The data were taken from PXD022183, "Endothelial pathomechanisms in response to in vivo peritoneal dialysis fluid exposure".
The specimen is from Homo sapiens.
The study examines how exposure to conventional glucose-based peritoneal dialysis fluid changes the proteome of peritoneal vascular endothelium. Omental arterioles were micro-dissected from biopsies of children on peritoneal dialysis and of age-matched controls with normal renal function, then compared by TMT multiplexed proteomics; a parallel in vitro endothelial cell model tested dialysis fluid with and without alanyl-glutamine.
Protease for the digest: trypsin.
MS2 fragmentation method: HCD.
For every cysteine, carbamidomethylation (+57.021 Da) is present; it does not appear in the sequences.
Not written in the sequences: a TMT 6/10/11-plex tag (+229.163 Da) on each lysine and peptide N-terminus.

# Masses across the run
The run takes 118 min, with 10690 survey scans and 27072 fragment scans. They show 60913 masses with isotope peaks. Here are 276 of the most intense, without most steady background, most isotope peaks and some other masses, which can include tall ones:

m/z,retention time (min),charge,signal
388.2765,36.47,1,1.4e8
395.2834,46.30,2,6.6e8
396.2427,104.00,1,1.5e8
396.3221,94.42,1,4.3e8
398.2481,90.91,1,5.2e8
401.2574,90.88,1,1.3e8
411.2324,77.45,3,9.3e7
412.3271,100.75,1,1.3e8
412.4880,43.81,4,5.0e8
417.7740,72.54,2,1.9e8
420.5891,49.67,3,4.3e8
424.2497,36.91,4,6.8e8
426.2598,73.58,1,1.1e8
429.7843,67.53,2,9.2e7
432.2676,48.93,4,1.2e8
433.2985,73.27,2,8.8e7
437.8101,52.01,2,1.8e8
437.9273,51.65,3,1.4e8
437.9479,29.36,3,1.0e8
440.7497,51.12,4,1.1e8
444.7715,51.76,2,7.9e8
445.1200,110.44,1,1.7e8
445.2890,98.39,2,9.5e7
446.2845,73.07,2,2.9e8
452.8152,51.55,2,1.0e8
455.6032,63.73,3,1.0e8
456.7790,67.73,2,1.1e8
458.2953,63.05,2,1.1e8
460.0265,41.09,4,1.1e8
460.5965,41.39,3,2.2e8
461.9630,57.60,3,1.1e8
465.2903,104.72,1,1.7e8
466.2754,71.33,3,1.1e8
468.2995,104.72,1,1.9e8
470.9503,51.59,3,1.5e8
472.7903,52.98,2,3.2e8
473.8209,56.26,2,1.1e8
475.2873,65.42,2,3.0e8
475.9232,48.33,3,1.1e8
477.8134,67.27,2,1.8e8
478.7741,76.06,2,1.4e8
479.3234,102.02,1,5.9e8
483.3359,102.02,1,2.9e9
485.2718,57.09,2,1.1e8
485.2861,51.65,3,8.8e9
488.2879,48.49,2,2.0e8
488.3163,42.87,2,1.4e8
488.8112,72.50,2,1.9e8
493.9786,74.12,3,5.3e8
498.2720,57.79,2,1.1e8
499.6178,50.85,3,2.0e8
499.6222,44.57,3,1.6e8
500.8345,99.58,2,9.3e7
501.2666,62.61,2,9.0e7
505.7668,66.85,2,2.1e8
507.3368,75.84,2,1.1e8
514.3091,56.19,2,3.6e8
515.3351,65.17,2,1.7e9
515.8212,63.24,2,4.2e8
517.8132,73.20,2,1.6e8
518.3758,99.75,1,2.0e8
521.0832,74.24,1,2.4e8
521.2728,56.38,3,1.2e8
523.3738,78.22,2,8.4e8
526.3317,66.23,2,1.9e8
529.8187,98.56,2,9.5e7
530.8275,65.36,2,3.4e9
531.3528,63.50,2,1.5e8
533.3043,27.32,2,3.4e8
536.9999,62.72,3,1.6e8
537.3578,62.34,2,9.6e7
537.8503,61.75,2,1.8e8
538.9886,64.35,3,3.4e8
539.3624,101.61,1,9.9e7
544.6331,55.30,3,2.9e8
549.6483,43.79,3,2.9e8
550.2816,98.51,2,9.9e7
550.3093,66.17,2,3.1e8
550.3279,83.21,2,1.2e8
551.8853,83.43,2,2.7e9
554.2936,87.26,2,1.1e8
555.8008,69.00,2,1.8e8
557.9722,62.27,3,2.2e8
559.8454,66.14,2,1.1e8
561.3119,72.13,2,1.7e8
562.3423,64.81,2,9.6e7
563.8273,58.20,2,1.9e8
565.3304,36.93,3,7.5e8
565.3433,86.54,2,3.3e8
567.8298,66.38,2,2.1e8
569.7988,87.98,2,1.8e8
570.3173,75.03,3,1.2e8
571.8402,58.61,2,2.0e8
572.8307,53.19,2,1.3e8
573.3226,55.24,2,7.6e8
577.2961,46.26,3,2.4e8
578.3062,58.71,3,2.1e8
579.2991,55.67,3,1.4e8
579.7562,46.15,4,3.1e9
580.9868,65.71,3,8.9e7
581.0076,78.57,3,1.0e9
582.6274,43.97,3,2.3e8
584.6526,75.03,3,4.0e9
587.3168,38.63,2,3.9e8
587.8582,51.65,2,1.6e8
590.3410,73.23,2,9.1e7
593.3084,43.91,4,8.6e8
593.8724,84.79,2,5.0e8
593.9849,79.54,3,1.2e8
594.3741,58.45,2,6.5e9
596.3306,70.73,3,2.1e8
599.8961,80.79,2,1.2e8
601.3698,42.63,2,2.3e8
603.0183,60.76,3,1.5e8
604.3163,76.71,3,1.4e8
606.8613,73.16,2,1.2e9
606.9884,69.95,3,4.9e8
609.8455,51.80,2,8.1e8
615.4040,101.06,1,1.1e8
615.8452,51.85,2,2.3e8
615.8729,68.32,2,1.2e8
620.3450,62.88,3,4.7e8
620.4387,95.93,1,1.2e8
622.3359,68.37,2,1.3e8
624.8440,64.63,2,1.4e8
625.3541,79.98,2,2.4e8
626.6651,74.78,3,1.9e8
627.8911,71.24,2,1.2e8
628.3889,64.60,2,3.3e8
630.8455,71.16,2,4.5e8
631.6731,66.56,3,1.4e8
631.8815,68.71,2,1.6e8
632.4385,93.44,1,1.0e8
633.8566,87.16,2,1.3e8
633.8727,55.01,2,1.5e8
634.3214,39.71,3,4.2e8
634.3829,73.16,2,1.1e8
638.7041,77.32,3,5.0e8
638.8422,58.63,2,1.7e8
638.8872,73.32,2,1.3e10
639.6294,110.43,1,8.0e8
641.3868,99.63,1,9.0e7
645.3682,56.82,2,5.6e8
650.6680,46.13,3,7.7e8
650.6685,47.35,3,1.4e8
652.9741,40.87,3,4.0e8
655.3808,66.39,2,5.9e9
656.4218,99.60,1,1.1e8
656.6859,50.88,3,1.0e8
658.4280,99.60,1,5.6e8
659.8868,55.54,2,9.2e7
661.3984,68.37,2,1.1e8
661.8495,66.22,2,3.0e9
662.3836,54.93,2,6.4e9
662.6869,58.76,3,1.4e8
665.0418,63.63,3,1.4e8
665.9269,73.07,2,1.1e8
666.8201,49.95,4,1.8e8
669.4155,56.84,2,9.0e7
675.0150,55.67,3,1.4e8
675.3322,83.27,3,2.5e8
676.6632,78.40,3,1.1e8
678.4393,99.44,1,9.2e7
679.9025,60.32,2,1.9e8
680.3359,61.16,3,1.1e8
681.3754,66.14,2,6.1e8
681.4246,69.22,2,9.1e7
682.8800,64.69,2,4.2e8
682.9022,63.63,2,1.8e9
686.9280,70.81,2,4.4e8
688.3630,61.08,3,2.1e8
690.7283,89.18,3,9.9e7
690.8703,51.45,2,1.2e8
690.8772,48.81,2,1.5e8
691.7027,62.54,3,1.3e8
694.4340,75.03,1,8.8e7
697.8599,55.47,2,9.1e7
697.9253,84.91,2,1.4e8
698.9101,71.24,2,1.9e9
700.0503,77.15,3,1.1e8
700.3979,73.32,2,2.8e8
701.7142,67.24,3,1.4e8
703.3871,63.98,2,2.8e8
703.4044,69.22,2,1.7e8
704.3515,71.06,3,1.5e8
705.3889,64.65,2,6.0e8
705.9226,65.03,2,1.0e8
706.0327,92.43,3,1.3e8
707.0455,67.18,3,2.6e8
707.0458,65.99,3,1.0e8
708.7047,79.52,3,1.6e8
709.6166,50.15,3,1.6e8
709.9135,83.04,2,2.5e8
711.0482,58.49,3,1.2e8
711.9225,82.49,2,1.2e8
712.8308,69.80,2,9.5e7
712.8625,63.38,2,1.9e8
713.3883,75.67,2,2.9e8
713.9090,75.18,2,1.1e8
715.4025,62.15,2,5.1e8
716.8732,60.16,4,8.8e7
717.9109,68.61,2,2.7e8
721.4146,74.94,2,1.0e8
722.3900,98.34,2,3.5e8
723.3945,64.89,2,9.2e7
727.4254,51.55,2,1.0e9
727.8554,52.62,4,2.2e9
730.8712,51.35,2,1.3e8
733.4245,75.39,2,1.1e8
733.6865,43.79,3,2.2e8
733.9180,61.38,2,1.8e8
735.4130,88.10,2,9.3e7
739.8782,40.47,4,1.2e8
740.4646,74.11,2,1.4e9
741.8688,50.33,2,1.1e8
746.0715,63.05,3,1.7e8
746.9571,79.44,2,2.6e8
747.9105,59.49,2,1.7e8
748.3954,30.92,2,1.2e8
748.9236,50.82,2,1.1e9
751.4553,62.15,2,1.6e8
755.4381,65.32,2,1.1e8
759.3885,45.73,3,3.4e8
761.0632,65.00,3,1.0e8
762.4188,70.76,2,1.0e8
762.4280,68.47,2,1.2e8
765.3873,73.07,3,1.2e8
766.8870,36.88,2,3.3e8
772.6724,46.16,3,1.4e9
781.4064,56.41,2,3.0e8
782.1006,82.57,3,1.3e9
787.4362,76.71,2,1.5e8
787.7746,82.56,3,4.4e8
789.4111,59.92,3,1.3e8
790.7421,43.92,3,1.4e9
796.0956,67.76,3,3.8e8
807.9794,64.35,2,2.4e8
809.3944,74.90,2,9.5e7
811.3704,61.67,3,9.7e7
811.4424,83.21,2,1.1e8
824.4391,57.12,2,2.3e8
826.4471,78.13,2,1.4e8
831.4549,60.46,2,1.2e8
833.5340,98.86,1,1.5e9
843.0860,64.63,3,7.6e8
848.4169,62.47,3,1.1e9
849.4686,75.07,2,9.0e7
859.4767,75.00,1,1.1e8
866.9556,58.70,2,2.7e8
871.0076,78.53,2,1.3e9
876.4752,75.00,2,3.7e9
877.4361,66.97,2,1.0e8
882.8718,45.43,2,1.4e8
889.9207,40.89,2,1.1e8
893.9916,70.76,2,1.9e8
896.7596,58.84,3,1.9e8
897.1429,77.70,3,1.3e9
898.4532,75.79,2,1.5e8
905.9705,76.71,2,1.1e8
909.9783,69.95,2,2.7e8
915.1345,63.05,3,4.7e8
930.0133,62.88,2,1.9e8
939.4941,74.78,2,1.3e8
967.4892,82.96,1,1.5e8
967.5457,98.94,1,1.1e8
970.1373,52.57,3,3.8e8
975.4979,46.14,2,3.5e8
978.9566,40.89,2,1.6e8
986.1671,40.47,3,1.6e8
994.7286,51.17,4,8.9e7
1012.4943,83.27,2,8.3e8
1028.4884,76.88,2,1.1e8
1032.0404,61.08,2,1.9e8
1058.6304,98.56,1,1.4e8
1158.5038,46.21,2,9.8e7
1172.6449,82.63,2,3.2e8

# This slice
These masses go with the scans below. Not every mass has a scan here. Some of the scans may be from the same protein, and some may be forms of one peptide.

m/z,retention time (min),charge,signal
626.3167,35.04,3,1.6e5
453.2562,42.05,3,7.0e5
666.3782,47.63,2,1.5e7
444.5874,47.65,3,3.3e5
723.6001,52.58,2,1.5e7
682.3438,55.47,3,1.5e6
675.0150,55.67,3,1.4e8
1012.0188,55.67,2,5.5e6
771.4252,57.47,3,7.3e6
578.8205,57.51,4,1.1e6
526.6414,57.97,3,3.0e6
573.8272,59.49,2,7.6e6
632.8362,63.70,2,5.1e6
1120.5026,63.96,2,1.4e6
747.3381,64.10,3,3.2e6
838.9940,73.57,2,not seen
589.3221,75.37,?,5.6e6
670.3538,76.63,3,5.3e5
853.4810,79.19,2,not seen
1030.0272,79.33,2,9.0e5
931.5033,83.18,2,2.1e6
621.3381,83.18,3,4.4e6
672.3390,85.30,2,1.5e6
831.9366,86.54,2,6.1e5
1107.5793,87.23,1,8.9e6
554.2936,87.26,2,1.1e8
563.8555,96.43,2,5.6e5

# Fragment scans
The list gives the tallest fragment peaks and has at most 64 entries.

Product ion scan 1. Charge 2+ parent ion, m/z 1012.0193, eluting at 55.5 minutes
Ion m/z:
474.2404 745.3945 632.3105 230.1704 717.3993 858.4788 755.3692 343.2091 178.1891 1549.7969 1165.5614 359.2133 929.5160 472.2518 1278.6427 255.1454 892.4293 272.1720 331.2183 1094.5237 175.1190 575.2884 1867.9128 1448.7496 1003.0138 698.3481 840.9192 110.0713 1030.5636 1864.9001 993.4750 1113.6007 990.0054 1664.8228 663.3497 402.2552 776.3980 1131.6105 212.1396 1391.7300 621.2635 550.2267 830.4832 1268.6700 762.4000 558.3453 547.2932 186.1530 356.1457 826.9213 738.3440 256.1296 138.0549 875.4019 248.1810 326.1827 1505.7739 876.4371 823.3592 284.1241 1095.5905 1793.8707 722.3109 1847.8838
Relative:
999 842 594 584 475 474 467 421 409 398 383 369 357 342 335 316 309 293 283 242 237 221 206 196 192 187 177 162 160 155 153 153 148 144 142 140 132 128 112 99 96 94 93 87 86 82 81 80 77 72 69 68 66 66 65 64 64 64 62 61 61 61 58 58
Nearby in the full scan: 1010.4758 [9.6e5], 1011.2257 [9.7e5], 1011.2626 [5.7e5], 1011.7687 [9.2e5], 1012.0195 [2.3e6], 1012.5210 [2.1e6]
Match: EDTGLLATTHGPEEAPR
Conf.: 99%
Alternatives: none close
Fragment ions:
ion	m/z
Imm-H	110.0713
y1+	175.1190
tag ion	230.1704
y2-NH3+	255.1454
y2+	272.1720
internal GPE	284.1241
y3-NH3+	326.1827
a1+	331.2183
y3+	343.2091
internal PEE	356.1457
b1+	359.2133
y4+	472.2518
b2+	474.2404
a3+	547.2932
b3+	575.2884
b4+	632.3105
b11++	663.3497
y6+	698.3481
a5+	717.3993
y7-NH3+	738.3440
b5+	745.3945
y7+	755.3692
b13++	776.3980
a6+	830.4832
b14++	840.9192
b6+	858.4788
y8-NH3+	875.4019
b15++	876.4371
y8+	892.4293
b7+	929.5160
y9+	993.4750
precursor-H2O++	1003.0138
b8+	1030.5636
y10+	1094.5237
b9-H2O+	1113.6007
b9+	1131.6105
y11+	1165.5614
b10+	1268.6700
y12+	1278.6427
y13+	1391.7300
y14+	1448.7496
y15+	1549.7969
y16+	1664.8228

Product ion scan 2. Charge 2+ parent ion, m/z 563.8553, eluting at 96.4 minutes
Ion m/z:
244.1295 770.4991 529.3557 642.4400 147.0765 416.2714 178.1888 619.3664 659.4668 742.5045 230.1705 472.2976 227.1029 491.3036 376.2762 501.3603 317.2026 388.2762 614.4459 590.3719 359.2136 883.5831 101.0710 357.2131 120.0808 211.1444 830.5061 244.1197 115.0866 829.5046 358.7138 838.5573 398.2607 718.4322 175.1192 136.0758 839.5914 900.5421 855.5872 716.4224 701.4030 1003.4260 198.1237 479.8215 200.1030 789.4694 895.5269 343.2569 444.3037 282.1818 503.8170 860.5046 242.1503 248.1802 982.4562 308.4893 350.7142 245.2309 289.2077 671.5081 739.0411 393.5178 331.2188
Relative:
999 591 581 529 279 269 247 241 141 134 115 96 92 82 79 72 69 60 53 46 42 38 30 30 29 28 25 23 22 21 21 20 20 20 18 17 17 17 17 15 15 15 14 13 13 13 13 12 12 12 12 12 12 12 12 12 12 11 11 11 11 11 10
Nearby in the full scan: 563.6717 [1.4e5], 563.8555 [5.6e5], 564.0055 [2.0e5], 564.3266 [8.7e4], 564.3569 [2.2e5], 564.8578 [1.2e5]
Match: SVLLQLPQ
Conf.: 99%
Alternatives: none close
Fragment ions:
ion	m/z
Imm-Q	101.0710
y1+	147.0765
internal LP	211.1444
y2-NH3+	227.1029
tag ion	230.1705
internal LQ	242.1503
y2+	244.1295
a1+	289.2077
b1+	317.2026
y3+	357.2131
a2+	388.2762
b2-H2O+	398.2607
b2+	416.2714
a3+	501.3603
b3+	529.3557
a4+	614.4459
b4+	642.4400
a5+	742.5045
b5+	770.4991
a6+	855.5872
b6+	883.5831

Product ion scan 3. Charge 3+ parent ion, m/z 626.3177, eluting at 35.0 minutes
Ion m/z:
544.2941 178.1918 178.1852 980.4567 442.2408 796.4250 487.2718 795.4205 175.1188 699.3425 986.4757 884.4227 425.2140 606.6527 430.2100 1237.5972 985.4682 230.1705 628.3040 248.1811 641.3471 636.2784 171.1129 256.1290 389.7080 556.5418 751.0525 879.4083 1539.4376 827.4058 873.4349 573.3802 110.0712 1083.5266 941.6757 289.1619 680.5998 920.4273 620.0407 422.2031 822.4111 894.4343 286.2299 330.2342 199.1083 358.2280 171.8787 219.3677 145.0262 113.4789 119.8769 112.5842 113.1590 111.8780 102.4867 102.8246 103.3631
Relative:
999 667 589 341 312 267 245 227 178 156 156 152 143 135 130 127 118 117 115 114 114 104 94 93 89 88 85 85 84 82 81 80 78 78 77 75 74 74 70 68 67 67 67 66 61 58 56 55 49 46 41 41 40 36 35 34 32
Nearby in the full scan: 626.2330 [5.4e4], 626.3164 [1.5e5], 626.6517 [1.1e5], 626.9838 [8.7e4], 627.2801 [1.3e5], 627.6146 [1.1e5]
Match: GAEGPPGPTGQAGEP[+15.9949]GPR
Conf.: 70%
Alternatives: none close
Fragment ions:
ion	m/z
y1+	175.1188
tag ion	230.1705
internal GPT	256.1290
a2+	330.2342
b2+	358.2280
y4-NH3+	425.2140
y4+	442.2408
b3+	487.2718
b4+	544.2941
y6+	628.3040
b5+	641.3471
y7+	699.3425
b7+	795.4205
y8+	827.4058
y9+	884.4227
y10+	985.4682

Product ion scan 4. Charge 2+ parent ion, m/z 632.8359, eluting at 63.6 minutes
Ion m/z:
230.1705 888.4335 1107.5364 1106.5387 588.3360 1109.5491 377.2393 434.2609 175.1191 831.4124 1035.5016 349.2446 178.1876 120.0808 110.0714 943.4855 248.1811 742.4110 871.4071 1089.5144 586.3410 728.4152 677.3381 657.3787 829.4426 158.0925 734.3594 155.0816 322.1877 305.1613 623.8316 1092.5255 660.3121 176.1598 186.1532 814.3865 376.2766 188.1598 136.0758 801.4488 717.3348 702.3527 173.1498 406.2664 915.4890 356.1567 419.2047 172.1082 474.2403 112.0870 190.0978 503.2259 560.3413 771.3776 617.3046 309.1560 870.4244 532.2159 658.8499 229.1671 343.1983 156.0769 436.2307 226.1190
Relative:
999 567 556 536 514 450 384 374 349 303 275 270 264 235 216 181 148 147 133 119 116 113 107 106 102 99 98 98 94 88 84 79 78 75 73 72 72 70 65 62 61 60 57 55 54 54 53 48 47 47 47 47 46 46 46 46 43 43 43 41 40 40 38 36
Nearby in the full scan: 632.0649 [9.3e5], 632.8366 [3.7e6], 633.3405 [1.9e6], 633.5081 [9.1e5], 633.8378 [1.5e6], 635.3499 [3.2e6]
Match: FGPGPGSNFR
Conf.: 99%
Alternatives: none close
Fragment ions:
ion	m/z
Imm-R-NH3	112.0870
Imm-F	120.0808
internal GP	155.0816
y1-NH3+	158.0925
y1+	175.1191
tag ion	230.1705
y2-NH3+	305.1613
internal GPGP	309.1560
y2+	322.1877
a1+	349.2446
internal PGSN	356.1567
b1+	377.2393
a2+	406.2664
y3-NH3+	419.2047
b2+	434.2609
y3+	436.2307
internal PGSNF	503.2259
a4+	560.3413
b4+	588.3360
precursor-H2O++	623.8316
y6-NH3+	660.3121
y6+	677.3381
y7-NH3+	717.3348
y7+	734.3594
b6+	742.4110
a7+	801.4488
y8-NH3+	814.3865
b7+	829.4426
y8+	831.4124
y9-H2O+	870.4244
y9-NH3+	871.4071
y9+	888.4335
a8+	915.4890
b8+	943.4855

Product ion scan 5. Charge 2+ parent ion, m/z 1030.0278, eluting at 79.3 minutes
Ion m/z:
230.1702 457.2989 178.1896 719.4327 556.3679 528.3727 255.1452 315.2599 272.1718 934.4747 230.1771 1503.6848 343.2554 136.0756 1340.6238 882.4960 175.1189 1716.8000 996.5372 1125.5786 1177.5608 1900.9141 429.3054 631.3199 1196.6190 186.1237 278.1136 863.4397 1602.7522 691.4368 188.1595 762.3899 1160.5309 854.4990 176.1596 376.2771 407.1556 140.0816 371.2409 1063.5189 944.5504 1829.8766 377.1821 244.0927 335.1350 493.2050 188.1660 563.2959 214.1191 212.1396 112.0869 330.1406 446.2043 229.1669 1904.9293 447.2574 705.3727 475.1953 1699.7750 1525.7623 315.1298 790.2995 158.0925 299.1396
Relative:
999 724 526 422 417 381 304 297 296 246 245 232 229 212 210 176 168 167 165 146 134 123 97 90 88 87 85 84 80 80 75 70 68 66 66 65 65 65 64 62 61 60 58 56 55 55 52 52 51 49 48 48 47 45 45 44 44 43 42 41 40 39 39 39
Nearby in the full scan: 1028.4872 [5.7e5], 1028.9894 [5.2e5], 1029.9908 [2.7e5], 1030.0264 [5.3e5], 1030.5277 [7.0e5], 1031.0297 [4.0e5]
Match: INVYYNEATGGNYVPR
Conf.: 99%
Alternatives: none close
Fragment ions:
ion	m/z
Imm-R-NH3	112.0869
Imm-Y	136.0756
y1-NH3+	158.0925
y1+	175.1189
internal NV-CO	186.1237
internal NV	214.1191
tag ion	230.1702
internal NE	244.0927
y2-NH3+	255.1452
y2+	272.1718
internal YN	278.1136
internal NEA	315.1298
a1+	315.2599
internal TGGN	330.1406
internal GNY	335.1350
b1+	343.2554
y3+	371.2409
internal NVY	377.1821
internal YNE	407.1556
a2+	429.3054
b2+	457.2989
a3+	528.3727
b3+	556.3679
y5-NH3+	631.3199
a4+	691.4368
y6+	705.3727
b4+	719.4327
y7+	762.3899
a5+	854.4990
y8+	863.4397
b5+	882.4960
y9+	934.4747
b6+	996.5372
y10+	1063.5189
b7+	1125.5786
y11-NH3+	1160.5309
y11+	1177.5608
b8+	1196.6190
y12+	1340.6238
y13+	1503.6848
b12+	1525.7623
y14+	1602.7522
y15-NH3+	1699.7750
y15+	1716.8000

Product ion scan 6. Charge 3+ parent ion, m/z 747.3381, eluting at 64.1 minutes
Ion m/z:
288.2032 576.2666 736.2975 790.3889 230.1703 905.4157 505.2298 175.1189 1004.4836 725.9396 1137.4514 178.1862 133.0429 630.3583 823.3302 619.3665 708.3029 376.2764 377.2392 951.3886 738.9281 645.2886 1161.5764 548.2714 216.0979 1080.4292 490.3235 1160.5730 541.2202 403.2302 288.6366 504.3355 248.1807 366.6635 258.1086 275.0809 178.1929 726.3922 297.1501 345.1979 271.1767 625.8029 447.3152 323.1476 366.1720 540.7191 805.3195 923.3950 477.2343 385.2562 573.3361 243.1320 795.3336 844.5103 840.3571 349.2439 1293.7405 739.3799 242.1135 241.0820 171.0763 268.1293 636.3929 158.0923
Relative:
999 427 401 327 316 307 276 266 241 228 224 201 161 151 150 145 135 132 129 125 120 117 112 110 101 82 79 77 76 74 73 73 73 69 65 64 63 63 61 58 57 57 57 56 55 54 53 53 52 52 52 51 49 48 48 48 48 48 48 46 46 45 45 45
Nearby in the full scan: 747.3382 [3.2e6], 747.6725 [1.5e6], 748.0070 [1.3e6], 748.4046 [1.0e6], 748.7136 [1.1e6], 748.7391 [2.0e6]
Match: DCACSQEGVVDCGGIDLR
Conf.: 99%
Alternatives: none close
Fragment ions:
ion	m/z
Imm-C(cam)	133.0429
y1-NH3+	158.0923
y1+	175.1189
internal SQ	216.0979
tag ion	230.1703
internal QE	258.1086
y2-NH3+	271.1767
internal CGG	275.0809
y2+	288.2032
b1+	345.1979
y3+	403.2302
a2+	477.2343
b2+	505.2298
a3+	548.2714
y5+	573.3361
b3+	576.2666
y6+	630.3583
a4+	708.3029
b4+	736.2975
y7+	790.3889
a5+	795.3336
b5-H2O+	805.3195
b5+	823.3302
y8+	905.4157
a6+	923.3950
b6+	951.3886
y9+	1004.4836
b7+	1080.4292
b8+	1137.4514
y11+	1160.5730

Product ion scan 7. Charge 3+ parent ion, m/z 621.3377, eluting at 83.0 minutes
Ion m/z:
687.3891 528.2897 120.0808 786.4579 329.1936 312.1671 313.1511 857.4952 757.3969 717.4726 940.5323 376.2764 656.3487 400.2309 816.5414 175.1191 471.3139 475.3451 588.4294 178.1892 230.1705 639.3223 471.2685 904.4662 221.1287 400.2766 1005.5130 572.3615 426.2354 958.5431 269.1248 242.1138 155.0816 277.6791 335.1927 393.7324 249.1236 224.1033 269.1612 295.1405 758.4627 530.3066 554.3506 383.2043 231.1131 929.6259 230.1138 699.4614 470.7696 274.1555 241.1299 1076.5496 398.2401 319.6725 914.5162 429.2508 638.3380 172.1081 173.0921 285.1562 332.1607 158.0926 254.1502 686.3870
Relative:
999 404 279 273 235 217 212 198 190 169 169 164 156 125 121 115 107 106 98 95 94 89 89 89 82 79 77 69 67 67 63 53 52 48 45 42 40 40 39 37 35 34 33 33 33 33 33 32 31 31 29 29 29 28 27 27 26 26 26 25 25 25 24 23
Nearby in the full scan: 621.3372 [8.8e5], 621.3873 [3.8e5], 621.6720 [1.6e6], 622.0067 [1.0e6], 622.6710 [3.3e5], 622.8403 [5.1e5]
Match: GLATDVATFTQGAAPGR
Conf.: 99%
Alternatives: none close
Fragment ions:
ion	m/z
Imm-F	120.0808
internal PG	155.0816
y1-NH3+	158.0926
internal AT	173.0921
y1+	175.1191
internal TF-CO	221.1287
internal TQ	230.1138
tag ion	230.1705
internal TF-H2O	231.1131
internal TF	249.1236
y3-NH3+	312.1671
y3+	329.1936
y4-NH3+	383.2043
y4+	400.2309
b2+	400.2766
y5+	471.2685
b3+	471.3139
y6+	528.2897
b4-H2O+	554.3506
b4+	572.3615
y7-NH3+	639.3223
y7+	656.3487
b5+	687.3891
y8+	757.3969
a6+	758.4627
b6+	786.4579
b7+	857.4952
y9+	904.4662
b8-H2O+	940.5323
b8+	958.5431
y10+	1005.5130
y11+	1076.5496

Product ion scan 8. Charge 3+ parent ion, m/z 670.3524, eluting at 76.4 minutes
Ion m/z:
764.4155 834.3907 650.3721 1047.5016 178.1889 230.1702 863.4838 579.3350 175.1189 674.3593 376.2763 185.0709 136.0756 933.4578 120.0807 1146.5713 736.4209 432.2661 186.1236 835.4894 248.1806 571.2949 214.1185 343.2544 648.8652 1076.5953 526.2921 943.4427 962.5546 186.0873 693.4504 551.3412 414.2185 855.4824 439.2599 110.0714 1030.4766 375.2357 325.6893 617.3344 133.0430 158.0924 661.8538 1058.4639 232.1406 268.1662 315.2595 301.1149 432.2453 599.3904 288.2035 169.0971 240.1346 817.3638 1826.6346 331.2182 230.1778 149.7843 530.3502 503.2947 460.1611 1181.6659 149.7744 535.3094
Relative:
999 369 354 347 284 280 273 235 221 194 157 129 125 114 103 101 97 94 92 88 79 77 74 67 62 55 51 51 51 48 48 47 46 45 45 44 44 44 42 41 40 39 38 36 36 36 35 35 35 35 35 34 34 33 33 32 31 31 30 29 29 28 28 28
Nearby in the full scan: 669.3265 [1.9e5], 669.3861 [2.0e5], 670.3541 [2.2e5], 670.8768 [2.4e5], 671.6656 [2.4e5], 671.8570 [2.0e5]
Match: TTFANVVNVCGNQSIR
Conf.: 99%
Alternatives: none close
Fragment ions:
ion	m/z
Imm-F	120.0807
Imm-C(cam)	133.0430
y1-NH3+	158.0924
y1+	175.1189
internal AN	186.0873
internal NV-CO	186.1236
internal NV	214.1185
tag ion	230.1702
y2+	288.2035
b1+	331.2182
y3+	375.2357
b2+	432.2661
internal CGNQ	460.1611
y4+	503.2947
a3+	551.3412
b3+	579.3350
y5+	617.3344
b4+	650.3721
y6+	674.3593
a5+	736.4209
b5+	764.4155
y7-NH3+	817.3638
y7+	834.3907
a6+	835.4894
b6+	863.4838
y8+	933.4578
b7+	962.5546
y9-NH3+	1030.4766
y9+	1047.5016
b8+	1076.5953
y10+	1146.5713

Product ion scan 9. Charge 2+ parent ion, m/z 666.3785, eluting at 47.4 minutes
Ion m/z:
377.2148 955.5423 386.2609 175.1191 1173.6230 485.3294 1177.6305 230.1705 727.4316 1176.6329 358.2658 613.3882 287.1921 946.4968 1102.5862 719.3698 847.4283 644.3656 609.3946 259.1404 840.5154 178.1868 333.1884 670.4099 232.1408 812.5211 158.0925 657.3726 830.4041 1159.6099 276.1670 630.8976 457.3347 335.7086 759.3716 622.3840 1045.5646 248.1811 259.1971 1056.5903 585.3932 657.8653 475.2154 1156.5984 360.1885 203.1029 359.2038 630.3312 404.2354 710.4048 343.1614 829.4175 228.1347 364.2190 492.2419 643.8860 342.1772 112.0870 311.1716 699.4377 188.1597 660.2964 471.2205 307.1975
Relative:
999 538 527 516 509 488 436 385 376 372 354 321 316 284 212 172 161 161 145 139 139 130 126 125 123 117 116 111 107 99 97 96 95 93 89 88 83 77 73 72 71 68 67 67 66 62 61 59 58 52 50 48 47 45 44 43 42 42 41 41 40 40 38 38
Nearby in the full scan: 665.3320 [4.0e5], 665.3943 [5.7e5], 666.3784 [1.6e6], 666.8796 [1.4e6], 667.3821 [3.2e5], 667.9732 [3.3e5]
Match: GVVQGGLDTTR
Conf.: 99%
Alternatives: none close
Fragment ions:
ion	m/z
Imm-R-NH3	112.0870
y1-NH3+	158.0925
y1+	175.1191
internal TT	203.1029
internal VQ	228.1347
tag ion	230.1705
y2-NH3+	259.1404
a1+	259.1971
y2+	276.1670
b1+	287.1921
internal VQGG	342.1772
internal GGLD	343.1614
a2+	358.2658
y3-H2O+	359.2038
y7++	360.1885
y3+	377.2148
b2+	386.2609
a3+	457.3347
y4-NH3+	475.2154
b3+	485.3294
y4+	492.2419
a4+	585.3932
b4+	613.3882
precursor-H2O++	657.3726
precursor-NH3++	657.8653
b5+	670.4099
a6+	699.4377
b6-NH3+	710.4048
y7+	719.3698
b6+	727.4316
a7+	812.5211
y8-H2O+	829.4175
y8-NH3+	830.4041
b7+	840.5154
y8+	847.4283
y9+	946.4968
b8+	955.5423
y10+	1045.5646
b9+	1056.5903

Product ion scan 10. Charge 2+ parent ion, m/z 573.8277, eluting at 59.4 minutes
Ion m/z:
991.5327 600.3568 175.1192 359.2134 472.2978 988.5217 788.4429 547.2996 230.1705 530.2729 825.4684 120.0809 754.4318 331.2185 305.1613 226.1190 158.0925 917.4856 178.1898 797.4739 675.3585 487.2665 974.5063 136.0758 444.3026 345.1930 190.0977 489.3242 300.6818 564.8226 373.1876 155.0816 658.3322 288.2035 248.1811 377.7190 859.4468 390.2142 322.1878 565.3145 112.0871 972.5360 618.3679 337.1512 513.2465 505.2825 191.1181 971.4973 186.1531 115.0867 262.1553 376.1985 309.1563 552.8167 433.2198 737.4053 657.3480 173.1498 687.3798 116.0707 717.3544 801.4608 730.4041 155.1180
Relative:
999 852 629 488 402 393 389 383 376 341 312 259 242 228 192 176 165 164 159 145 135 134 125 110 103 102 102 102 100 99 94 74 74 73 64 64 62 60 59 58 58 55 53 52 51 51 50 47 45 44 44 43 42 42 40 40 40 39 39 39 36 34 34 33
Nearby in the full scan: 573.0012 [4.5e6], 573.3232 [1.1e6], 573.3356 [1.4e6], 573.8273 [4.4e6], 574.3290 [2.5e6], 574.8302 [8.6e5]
Match: EIQPGAFR
Conf.: 99%
Alternatives: none close
Fragment ions:
ion	m/z
Imm-R-NH3	112.0871
Imm-F	120.0809
internal PG	155.0816
y1-NH3+	158.0925
y1+	175.1192
internal QP	226.1190
tag ion	230.1705
y2-NH3+	305.1613
y2+	322.1878
a1+	331.2185
b1+	359.2134
internal PGAF	373.1876
y3-NH3+	376.1985
y4-NH3+	433.2198
a2+	444.3026
b2+	472.2978
y5-NH3+	530.2729
y5+	547.2996
precursor-H2O++	564.8226
precursor-NH3++	565.3145
b3+	600.3568
y6-NH3+	658.3322
y6+	675.3585
b5-NH3+	737.4053
b5+	754.4318
y7+	788.4429
a6+	797.4739
b6+	825.4684
b7+	972.5360

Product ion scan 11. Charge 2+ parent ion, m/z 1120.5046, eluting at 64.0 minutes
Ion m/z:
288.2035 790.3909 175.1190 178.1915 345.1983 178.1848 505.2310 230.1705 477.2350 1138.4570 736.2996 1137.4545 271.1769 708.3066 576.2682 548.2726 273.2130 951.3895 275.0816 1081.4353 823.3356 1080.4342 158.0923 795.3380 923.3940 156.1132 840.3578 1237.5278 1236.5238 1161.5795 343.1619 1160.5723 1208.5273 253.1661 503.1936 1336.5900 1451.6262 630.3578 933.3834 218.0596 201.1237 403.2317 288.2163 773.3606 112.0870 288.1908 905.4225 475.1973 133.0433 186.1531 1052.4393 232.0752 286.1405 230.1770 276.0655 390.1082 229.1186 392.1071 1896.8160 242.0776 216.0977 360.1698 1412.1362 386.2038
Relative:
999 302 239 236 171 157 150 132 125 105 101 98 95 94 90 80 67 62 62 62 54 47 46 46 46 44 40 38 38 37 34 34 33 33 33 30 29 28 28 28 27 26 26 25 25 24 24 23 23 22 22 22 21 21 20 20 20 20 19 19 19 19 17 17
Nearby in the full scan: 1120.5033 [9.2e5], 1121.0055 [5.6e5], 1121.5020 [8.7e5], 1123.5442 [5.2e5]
Same neutral mass as scan 6, at another charge and at about the same time. Recurring here: scan 6's b8+, y1+, y2+, y3+, y6+, y7+, y8+ and y11+.
Match: DCACSQEGVVDCGGIDLR
Conf.: 99%
Alternatives: none close
Fragment ions:
ion	m/z
Imm-R-NH3	112.0870
Imm-C(cam)	133.0433
y1-NH3+	158.0923
y1+	175.1190
internal ID-CO	201.1237
internal SQ	216.0977
internal CG	218.0596
internal ID	229.1186
tag ion	230.1705
internal CA	232.0752
y2-NH3+	271.1769
internal CGG	275.0816
internal DC	276.0655
internal EGV	286.1405
y2+	288.2035
internal GGID	343.1619
b1+	345.1983
y3-NH3+	386.2038
internal DCGG	390.1082
internal CAC	392.1071
y3+	403.2317
a2+	477.2350
b2+	505.2310
a3+	548.2726
b3+	576.2682
y6+	630.3578
a4+	708.3066
b4+	736.2996
y7-NH3+	773.3606
y7+	790.3909
a5+	795.3380
b5+	823.3356
y8+	905.4225
a6+	923.3940
b6-H2O+	933.3834
b6+	951.3895
a7+	1052.4393
b7+	1080.4342
b7+ isotope	1081.4353
b8+	1137.4545
b8+ isotope	1138.4570
y11+	1160.5723
y11+ isotope	1161.5795
a9+	1208.5273
b9+	1236.5238
b9+ isotope	1237.5278

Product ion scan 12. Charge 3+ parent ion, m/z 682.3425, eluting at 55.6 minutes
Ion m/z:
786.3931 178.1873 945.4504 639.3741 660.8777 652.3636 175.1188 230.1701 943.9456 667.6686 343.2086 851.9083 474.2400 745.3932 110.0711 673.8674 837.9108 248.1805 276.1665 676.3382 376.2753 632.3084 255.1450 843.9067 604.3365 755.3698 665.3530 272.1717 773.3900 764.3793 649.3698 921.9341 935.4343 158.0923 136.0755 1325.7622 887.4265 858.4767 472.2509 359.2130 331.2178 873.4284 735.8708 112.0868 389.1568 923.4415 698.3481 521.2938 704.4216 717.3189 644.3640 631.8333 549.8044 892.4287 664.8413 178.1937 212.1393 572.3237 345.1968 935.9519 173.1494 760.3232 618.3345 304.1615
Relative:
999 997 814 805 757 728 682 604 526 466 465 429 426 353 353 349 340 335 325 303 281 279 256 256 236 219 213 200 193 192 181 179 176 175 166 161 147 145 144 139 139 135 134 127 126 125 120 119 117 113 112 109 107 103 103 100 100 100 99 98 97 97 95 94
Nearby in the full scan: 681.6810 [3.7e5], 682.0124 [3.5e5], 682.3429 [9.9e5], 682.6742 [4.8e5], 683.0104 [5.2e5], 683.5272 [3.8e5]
Match: no reliable match

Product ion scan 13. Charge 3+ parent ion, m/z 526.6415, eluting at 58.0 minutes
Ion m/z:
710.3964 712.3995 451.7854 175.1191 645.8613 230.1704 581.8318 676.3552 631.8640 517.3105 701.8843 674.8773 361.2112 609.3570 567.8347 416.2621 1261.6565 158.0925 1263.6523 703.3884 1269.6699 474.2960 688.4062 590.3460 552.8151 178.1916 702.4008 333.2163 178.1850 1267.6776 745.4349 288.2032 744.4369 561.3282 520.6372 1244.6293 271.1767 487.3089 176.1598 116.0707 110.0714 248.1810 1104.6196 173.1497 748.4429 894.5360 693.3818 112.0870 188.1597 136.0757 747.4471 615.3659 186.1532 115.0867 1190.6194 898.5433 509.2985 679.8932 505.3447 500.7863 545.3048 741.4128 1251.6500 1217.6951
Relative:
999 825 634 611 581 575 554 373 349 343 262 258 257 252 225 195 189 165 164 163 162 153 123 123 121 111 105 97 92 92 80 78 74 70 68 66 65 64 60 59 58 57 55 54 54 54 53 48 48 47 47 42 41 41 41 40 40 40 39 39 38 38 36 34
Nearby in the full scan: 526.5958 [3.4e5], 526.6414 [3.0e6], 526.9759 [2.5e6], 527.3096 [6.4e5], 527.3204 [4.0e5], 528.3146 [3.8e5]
Match: MLSDKEQLR
Conf.: 99%
Alternatives: none close
Fragment ions:
ion	m/z
Imm-R-NH3	112.0870
y1-NH3+	158.0925
y1+	175.1191
tag ion	230.1704
y2-NH3+	271.1767
y2+	288.2032
a1+	333.2163
b1+	361.2112
y3+	416.2621
y5++	451.7854
b2+	474.2960
internal KE	487.3089
y6-NH3++	500.7863
y6++	509.2985
b5++	517.3105
precursor-H2O+++	520.6372
y4+	545.3048
y7++	552.8151
b3+	561.3282
b6++	581.8318
y8++	609.3570
internal KEQ	615.3659
b7++	645.8613
b4+	676.3552
b8++	702.4008
y7+	1104.6196

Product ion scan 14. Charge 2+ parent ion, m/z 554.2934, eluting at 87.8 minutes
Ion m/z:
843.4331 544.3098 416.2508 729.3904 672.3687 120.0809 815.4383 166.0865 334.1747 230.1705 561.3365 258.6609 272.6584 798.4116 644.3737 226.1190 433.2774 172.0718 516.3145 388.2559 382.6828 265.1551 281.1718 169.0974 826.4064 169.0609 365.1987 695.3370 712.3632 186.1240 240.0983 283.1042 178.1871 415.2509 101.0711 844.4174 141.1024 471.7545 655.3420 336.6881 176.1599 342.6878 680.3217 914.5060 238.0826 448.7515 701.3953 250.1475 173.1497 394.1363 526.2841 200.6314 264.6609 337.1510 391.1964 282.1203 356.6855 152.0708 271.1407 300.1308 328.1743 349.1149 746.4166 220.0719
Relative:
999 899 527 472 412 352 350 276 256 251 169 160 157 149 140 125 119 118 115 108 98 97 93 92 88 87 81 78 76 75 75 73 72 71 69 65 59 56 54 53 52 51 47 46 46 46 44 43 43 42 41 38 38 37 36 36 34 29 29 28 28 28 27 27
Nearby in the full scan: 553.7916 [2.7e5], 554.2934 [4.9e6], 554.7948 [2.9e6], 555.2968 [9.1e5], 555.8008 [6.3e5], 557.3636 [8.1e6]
Match: WQQGNVF
Conf.: 99%
Alternatives: none close
Fragment ions:
ion	m/z
Imm-Q	101.0711
Imm-F	120.0809
y1+	166.0865
internal GN	172.0718
tag ion	230.1705
y2+	265.1551
internal GNV	271.1407
internal QGN	300.1308
a1+	388.2559
b1+	416.2508
a2+	516.3145
b2+	544.3098
a3+	644.3737
b3-NH3+	655.3420
b3+	672.3687
a4+	701.3953
b4-NH3+	712.3632
b4+	729.3904
a5+	815.4383
b5-NH3+	826.4064
b5+	843.4331

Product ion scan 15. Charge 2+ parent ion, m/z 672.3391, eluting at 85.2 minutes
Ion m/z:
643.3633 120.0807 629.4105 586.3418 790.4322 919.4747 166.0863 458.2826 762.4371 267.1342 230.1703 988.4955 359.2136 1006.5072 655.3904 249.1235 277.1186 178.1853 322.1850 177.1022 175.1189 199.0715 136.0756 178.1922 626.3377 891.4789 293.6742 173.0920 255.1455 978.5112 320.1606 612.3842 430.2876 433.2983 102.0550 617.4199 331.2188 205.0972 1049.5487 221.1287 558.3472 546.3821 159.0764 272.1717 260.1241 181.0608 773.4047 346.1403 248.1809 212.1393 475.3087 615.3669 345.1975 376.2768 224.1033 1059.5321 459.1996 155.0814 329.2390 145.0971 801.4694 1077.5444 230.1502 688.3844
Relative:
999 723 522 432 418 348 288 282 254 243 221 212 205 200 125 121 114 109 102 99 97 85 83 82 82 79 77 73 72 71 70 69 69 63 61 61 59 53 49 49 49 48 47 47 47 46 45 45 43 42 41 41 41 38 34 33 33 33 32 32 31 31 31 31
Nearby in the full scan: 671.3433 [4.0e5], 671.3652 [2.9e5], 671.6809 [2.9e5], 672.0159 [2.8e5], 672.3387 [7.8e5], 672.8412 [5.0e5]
Match: EVQGFESATF
Conf.: 99%
Alternatives: none close
Fragment ions:
ion	m/z
Imm-E	102.0550
Imm-F	120.0807
internal AT-CO	145.0971
internal AT-H2O	155.0814
internal SA	159.0764
y1+	166.0863
internal AT	173.0920
internal GF-CO	177.1022
internal GF	205.0972
tag ion	230.1703
y2-H2O+	249.1235
internal SAT	260.1241
y2+	267.1342
internal FE	277.1186
y3-H2O+	320.1606
a1+	331.2188
b1+	359.2136
a2+	430.2876
b2+	458.2826
a3+	558.3472
b3+	586.3418
a4+	615.3669
b4-NH3+	626.3377
b4+	643.3633
a5+	762.4371
b5-NH3+	773.4047
b5+	790.4322
a6+	891.4789
b6+	919.4747
a7+	978.5112
b7-H2O+	988.4955
b7+	1006.5072
a8+	1049.5487
b8-H2O+	1059.5321
b8+	1077.5444

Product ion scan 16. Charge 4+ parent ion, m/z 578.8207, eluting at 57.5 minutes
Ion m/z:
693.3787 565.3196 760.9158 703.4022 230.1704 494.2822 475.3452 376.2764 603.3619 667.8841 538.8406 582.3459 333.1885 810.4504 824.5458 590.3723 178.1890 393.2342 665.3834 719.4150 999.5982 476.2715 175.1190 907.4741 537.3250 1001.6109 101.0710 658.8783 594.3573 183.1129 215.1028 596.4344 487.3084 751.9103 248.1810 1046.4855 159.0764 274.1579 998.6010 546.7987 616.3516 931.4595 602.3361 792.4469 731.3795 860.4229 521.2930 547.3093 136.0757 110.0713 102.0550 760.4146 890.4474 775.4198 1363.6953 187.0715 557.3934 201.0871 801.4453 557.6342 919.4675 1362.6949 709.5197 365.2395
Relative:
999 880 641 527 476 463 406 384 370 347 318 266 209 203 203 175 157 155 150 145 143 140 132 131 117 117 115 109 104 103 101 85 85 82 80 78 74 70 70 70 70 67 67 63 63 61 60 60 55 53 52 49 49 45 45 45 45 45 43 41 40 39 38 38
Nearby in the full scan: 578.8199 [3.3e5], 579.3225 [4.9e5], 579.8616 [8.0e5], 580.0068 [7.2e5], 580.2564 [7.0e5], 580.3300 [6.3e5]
Match: YTAQVDAEEKEDVK
Conf.: 99%
Alternatives: none close
Fragment ions:
ion	m/z
Imm-Q	101.0710
Imm-E	102.0550
Imm-Y	136.0757
internal DA-CO	159.0764
internal DA	187.0715
internal AE	201.0871
internal VD	215.1028
tag ion	230.1704
a1+	365.2395
y1+	376.2764
b1+	393.2342
y2+	475.3452
b2-H2O+	476.2715
internal EK	487.3084
b2+	494.2822
a3+	537.3250
y5++	538.8406
b3-H2O+	547.3093
b3+	565.3196
y3+	590.3723
y6-H2O++	594.3573
internal KED	602.3361
y6++	603.3619
internal EEK	616.3516
y7-H2O++	658.8783
a4+	665.3834
y7++	667.8841
b4+	693.3787
y8++	703.4022
y4+	719.4150
internal EKED	731.3795
y9-H2O++	751.9103
y9++	760.9158
b5-NH3+	775.4198
b5+	792.4469
y10-H2O++	801.4453
y10++	810.4504
b6-NH3+	890.4474
b6+	907.4741
b12++	919.4675

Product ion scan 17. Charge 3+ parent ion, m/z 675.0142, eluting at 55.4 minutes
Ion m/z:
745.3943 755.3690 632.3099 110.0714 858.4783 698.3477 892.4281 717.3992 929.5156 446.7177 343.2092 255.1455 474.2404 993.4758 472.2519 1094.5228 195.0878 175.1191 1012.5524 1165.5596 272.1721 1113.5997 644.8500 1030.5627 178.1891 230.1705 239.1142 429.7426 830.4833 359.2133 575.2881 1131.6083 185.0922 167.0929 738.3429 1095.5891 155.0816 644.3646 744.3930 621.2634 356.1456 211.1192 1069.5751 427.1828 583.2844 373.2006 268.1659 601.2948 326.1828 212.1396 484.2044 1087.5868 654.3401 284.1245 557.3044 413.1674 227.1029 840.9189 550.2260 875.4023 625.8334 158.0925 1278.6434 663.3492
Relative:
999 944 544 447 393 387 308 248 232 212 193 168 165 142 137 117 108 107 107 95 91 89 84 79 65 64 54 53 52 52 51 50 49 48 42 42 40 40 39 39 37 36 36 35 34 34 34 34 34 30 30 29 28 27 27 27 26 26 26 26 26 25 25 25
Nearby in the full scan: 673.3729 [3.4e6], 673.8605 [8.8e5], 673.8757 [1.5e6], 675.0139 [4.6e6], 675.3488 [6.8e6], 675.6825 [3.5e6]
Same neutral mass as scan 1, in a different charge state and at about the same time. Recurring here: that scan's y4+, y6+, y7+, y8+, y9+, y10+, y11+ and y12+.
Match: EDTGLLATTHGPEEAPR
Conf.: 99%
Alternatives: none close
Fragment ions:
ion	m/z
Imm-H	110.0714
internal GP	155.0816
y1-NH3+	158.0925
internal HG-CO	167.0929
y1+	175.1191
internal HG	195.0878
internal TH-CO	211.1192
internal PE	227.1029
tag ion	230.1705
internal TH	239.1142
y2-NH3+	255.1455
y2+	272.1721
internal GPE	284.1245
y3-NH3+	326.1828
y3+	343.2092
internal PEE	356.1456
b1+	359.2133
internal GPEE	413.1674
internal PEEA	427.1828
y8++	446.7177
y4+	472.2519
b2+	474.2404
b3+	575.2881
y11++	583.2844
y5+	601.2948
b10-H2O++	625.8334
b4+	632.3099
b11-H2O++	654.3401
b11++	663.3492
y6+	698.3477
a5+	717.3992
y7-NH3+	738.3429
b5+	745.3943
y7+	755.3690
a6+	830.4833
b14++	840.9189
b6+	858.4783
y8-NH3+	875.4023
y8+	892.4281
b7+	929.5156
y9+	993.4758
b8-H2O+	1012.5524
b8+	1030.5627
y10+	1094.5228
b9-H2O+	1113.5997
b9+	1131.6083
y11+	1165.5596
y12+	1278.6434

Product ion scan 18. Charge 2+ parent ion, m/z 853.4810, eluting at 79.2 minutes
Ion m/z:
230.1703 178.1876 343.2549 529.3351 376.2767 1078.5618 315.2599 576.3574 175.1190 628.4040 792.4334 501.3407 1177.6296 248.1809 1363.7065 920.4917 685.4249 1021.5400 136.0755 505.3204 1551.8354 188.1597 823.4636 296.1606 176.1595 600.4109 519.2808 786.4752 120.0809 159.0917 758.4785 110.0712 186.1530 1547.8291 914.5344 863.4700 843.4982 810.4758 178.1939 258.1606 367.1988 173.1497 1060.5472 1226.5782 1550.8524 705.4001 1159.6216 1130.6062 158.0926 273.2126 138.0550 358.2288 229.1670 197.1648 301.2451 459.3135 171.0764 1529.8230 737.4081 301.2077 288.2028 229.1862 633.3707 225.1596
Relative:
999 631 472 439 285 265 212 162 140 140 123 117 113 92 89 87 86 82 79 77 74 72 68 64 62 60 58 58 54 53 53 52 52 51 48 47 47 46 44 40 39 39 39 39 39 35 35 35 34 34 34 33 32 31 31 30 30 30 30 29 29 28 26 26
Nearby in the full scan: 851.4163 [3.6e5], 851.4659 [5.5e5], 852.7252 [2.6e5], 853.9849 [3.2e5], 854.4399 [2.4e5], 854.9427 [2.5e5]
Match: LWVGTGASEAEK
Conf.: 99%
Alternatives: none close
Fragment ions:
ion	m/z
Imm-W	159.0917
tag ion	230.1703
a1+	315.2599
b1+	343.2549
y1+	376.2767
a2+	501.3407
y2+	505.3204
b2+	529.3351
y3+	576.3574
a3+	600.4109
b3+	628.4040
b4+	685.4249
y4+	705.4001
a5+	758.4785
b5+	786.4752
y5+	792.4334
b6+	843.4982
y6+	863.4700
b7+	914.5344
y7+	920.4917
y8+	1021.5400
y9-H2O+	1060.5472
y9+	1078.5618
b9+	1130.6062
y10-H2O+	1159.6216
y10+	1177.6296
y11+	1363.7065

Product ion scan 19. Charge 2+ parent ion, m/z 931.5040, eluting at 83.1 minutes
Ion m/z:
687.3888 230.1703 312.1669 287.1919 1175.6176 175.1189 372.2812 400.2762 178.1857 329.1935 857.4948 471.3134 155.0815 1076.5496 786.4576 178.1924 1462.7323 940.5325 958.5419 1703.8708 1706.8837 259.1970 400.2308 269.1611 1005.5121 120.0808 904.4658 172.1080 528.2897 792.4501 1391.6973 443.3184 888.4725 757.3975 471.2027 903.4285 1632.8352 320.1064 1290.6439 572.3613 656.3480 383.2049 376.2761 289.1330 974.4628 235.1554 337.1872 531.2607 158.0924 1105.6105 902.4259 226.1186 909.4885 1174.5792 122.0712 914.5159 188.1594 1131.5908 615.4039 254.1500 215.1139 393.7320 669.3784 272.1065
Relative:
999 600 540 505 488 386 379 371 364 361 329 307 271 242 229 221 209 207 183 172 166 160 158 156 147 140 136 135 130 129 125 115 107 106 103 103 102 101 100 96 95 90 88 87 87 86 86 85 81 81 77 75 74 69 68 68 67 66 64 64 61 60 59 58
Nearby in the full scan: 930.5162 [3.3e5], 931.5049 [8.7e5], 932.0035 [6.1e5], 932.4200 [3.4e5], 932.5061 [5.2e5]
Same neutral mass as scan 7, in a different charge state and at about the same time. Shared peaks include that scan's y3+, y4+, y6+, y7+, y8+, y9+, y10+ and y11+.
Match: GLATDVATFTQGAAPGR
Conf.: 99%
Alternatives: none close
Fragment ions:
ion	m/z
Imm-F	120.0808
internal PG	155.0815
y1-NH3+	158.0924
y1+	175.1189
y2-NH3+	215.1139
internal APG	226.1186
tag ion	230.1703
a1+	259.1970
b1+	287.1919
y3-NH3+	312.1669
y3+	329.1935
a2+	372.2812
y4-NH3+	383.2049
y4+	400.2308
b2+	400.2762
a3+	443.3184
b3+	471.3134
y6+	528.2897
b4+	572.3613
y7+	656.3480
b5-H2O+	669.3784
b5+	687.3888
y8+	757.3975
b6+	786.4576
b7+	857.4948
y9+	904.4658
b8-H2O+	940.5325
b8+	958.5419
y10+	1005.5121
y11+	1076.5496
b9+	1105.6105
y12+	1175.6176
y13+	1290.6439
y14+	1391.6973
y15+	1462.7323

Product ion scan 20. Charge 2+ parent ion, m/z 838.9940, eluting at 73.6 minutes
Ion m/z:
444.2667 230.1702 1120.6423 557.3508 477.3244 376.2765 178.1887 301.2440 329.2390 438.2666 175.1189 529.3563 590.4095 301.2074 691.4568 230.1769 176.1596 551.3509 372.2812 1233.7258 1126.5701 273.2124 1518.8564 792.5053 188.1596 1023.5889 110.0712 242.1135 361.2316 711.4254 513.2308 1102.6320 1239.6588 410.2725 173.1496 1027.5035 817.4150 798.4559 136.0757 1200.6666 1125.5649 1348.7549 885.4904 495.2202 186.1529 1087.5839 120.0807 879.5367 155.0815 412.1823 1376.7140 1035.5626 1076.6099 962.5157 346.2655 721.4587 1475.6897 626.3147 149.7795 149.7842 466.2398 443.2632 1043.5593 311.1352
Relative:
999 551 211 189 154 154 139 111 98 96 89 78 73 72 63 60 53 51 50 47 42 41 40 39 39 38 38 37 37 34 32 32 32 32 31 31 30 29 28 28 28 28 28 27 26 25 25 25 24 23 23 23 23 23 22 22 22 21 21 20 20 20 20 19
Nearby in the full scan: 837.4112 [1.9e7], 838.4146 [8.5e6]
Match: VDLPGSSTTLTK
Conf.: 99%
Alternatives: none close
Fragment ions:
ion	m/z
internal PG	155.0815
tag ion	230.1702
internal PGS	242.1135
a1+	301.2440
b1+	329.2390
y1+	376.2765
b2+	444.2667
y2+	477.3244
a3+	529.3563
b3+	557.3508
y3+	590.4095
y4+	691.4568
b5+	711.4254
y5+	792.5053
b6+	798.4559
y6+	879.5367
b7+	885.4904
y8+	1023.5889
b9+	1087.5839
y9-H2O+	1102.6320
y9+	1120.6423
b10+	1200.6666
y10+	1233.7258
y11+	1348.7549

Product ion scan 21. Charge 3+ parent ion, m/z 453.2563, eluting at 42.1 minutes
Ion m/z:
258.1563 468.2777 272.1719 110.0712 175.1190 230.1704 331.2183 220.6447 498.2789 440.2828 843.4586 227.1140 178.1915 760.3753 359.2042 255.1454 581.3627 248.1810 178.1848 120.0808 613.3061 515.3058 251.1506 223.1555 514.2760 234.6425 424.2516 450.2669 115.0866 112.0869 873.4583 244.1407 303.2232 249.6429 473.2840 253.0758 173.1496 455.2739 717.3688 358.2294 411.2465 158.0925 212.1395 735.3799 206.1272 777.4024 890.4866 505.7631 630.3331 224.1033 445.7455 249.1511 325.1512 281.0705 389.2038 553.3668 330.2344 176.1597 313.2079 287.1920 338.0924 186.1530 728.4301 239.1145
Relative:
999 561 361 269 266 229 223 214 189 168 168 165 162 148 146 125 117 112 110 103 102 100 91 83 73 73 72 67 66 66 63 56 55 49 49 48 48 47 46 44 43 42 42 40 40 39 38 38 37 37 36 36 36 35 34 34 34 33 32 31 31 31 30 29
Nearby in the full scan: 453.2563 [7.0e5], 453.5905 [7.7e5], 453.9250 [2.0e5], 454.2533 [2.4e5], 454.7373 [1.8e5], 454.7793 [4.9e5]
Match: THLFDSRPR
Conf.: 99%
Alternatives: none close
Fragment ions:
ion	m/z
Imm-H	110.0712
Imm-R-NH3	112.0869
Imm-F	120.0808
y1-NH3+	158.0925
y1+	175.1190
y3-NH3++	206.1272
internal HL-CO	223.1555
tag ion	230.1704
b2++	234.6425
internal SR	244.1407
y4-H2O++	249.1511
y4-NH3++	249.6429
internal HL	251.1506
y2-NH3+	255.1454
y4++	258.1563
y2+	272.1719
a1+	303.2232
b1+	331.2183
y6++	389.2038
y3-NH3+	411.2465
a2+	440.2828
y7++	445.7455
b2-H2O+	450.2669
b2+	468.2777
y4-NH3+	498.2789
y8-NH3++	505.7631
y8++	514.2760
y4+	515.3058
a3+	553.3668
b3+	581.3627
y5-NH3+	613.3061
y5+	630.3331
b4+	728.4301
y6-NH3+	760.3753
y6+	777.4024
b5+	843.4586
y7-NH3+	873.4583
y7+	890.4866

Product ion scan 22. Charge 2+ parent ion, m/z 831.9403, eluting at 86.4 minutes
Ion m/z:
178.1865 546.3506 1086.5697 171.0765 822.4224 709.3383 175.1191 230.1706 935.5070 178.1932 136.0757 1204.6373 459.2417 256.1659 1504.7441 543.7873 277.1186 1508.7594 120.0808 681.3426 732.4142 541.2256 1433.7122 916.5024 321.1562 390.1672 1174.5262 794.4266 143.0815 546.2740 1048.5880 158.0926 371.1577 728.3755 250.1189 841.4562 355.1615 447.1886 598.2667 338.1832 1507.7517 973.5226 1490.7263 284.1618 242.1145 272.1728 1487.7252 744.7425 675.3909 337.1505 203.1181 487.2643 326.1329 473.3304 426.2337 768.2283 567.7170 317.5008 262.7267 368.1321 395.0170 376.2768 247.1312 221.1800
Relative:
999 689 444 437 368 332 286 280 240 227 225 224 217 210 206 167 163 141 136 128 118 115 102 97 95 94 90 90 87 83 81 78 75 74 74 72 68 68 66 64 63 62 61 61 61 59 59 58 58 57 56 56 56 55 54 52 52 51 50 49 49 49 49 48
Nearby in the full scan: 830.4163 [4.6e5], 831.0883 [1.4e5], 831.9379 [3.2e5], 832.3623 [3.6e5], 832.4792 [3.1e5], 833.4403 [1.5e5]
Match: GGDSYIILYNYR
Conf.: 99%
Alternatives: none close
Fragment ions:
ion	m/z
Imm-Y	136.0757
y1-NH3+	158.0926
y1+	175.1191
tag ion	230.1706
y2-NH3+	321.1562
y2+	338.1832
b3+	459.2417
b4+	546.2740
y4-NH3+	598.2667
a5+	681.3426
b5+	709.3383
y5+	728.3755
a6+	794.4266
b6+	822.4224
y6+	841.4562
b7+	935.5070
b8+	1048.5880
y9+	1204.6373

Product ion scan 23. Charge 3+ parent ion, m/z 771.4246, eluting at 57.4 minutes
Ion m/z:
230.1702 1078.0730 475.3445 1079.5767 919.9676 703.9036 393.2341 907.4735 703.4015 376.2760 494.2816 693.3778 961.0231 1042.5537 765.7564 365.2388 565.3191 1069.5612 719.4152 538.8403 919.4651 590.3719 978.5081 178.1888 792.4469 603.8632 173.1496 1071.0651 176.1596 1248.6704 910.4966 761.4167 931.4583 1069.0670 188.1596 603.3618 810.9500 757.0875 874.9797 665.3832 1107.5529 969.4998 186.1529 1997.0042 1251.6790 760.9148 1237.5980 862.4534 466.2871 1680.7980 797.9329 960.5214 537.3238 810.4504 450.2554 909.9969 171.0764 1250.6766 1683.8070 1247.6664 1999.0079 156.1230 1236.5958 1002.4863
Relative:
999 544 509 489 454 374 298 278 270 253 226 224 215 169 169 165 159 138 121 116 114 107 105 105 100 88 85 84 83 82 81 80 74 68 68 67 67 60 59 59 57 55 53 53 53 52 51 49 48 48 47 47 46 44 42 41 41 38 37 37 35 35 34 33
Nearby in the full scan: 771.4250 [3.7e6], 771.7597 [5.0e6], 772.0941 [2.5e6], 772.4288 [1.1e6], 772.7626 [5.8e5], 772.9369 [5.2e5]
Same neutral mass as scan 16, at another charge and at about the same time. Recurring here: scan 16's y2+, y3+, y4+, y5++, y6++, y8++, y9++ and y10++.
Match: YTAQVDAEEKEDVK
Conf.: 99%
Alternatives: none close
Fragment ions:
ion	m/z
tag ion	230.1702
a1+	365.2388
y1+	376.2760
b1+	393.2341
a2+	466.2871
y2+	475.3445
b2+	494.2816
a3+	537.3238
y5++	538.8403
b3+	565.3191
y3+	590.3719
y6++	603.3618
y6++ isotope	603.8632
a4+	665.3832
b4+	693.3778
y8++	703.4015
y8++ isotope	703.9036
y4+	719.4152
y9++	760.9148
y9++ isotope	761.4167
precursor-NH3+++	765.7564
b5+	792.4469
y10++	810.4504
y10++ isotope	810.9500
b6+	907.4735
y12++	909.9969
y12++ isotope	910.4966
b12++	919.4651
y13++	960.5214
b7+	978.5081
b8+	1107.5529
b9+	1236.5958
b9+ isotope	1237.5980

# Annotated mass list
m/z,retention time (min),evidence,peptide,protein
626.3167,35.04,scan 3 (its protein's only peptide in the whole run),GAEGPPGPTGQAGEP[+15.9949]GPR (uncertain),"COL5A3, if the peptide is right (rests on one peptide)"
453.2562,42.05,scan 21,THLFDSRPR,PXDN
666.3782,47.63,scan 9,GVVQGGLDTTR,PLIN4
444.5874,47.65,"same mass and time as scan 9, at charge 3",GVVQGGLDTTR,PLIN4
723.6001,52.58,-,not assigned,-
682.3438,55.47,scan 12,not assigned,-
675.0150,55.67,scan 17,EDTGLLATTHGPEEAPR,PLIN4
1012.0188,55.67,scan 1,EDTGLLATTHGPEEAPR,PLIN4
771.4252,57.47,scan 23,YTAQVDAEEKEDVK,ATP5PD
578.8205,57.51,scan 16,YTAQVDAEEKEDVK,ATP5PD
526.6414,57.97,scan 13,MLSDKEQLR,CAND1
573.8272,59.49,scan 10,EIQPGAFR,PXDN
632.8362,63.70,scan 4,FGPGPGSNFR,HNRNPA2B1
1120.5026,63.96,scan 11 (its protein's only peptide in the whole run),DCACSQEGVVDCGGIDLR,PODN (rests on one peptide)
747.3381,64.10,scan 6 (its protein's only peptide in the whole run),DCACSQEGVVDCGGIDLR,PODN (rests on one peptide)
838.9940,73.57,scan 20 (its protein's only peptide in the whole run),VDLPGSSTTLTK,SORBS2 (rests on one peptide)
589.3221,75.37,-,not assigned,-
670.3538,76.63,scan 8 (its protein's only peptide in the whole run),TTFANVVNVCGNQSIR,RNASE3 (rests on one peptide)
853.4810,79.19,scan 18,LWVGTGASEAEK,GSN
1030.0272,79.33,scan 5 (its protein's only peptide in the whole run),INVYYNEATGGNYVPR,TUBB4A (rests on one peptide)
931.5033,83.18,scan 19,GLATDVATFTQGAAPGR,PLIN4
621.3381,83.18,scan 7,GLATDVATFTQGAAPGR,PLIN4
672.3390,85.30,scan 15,EVQGFESATF,GSN
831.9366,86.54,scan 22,GGDSYIILYNYR,GSN
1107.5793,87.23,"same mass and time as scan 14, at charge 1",WQQGNVF,Immunoglobulin gamma-1 heavy chain (P0DOX5) (or a close relative)
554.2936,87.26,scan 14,WQQGNVF,Immunoglobulin gamma-1 heavy chain (P0DOX5) (or a close relative)
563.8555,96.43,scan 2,SVLLQLPQ,PHB1

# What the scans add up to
- Scans 1, 7, 9, 17 and 19: 3 peptides of Perilipin-4 (PLIN4, Q96Q06). These scans cover residues 119-129 and 1115-1148 of its 1371 residues.
- Scans 10 and 21: 2 peptides of Peroxidasin homolog (PXDN, Q92626). These scans cover residues 76-83 and 644-652 of its 1479 residues.
- Scans 15, 18 and 22: 3 peptides of Gelsolin (GSN, P06396). These scans cover residues 148-157, 470-481 and 604-615 of its 782 residues.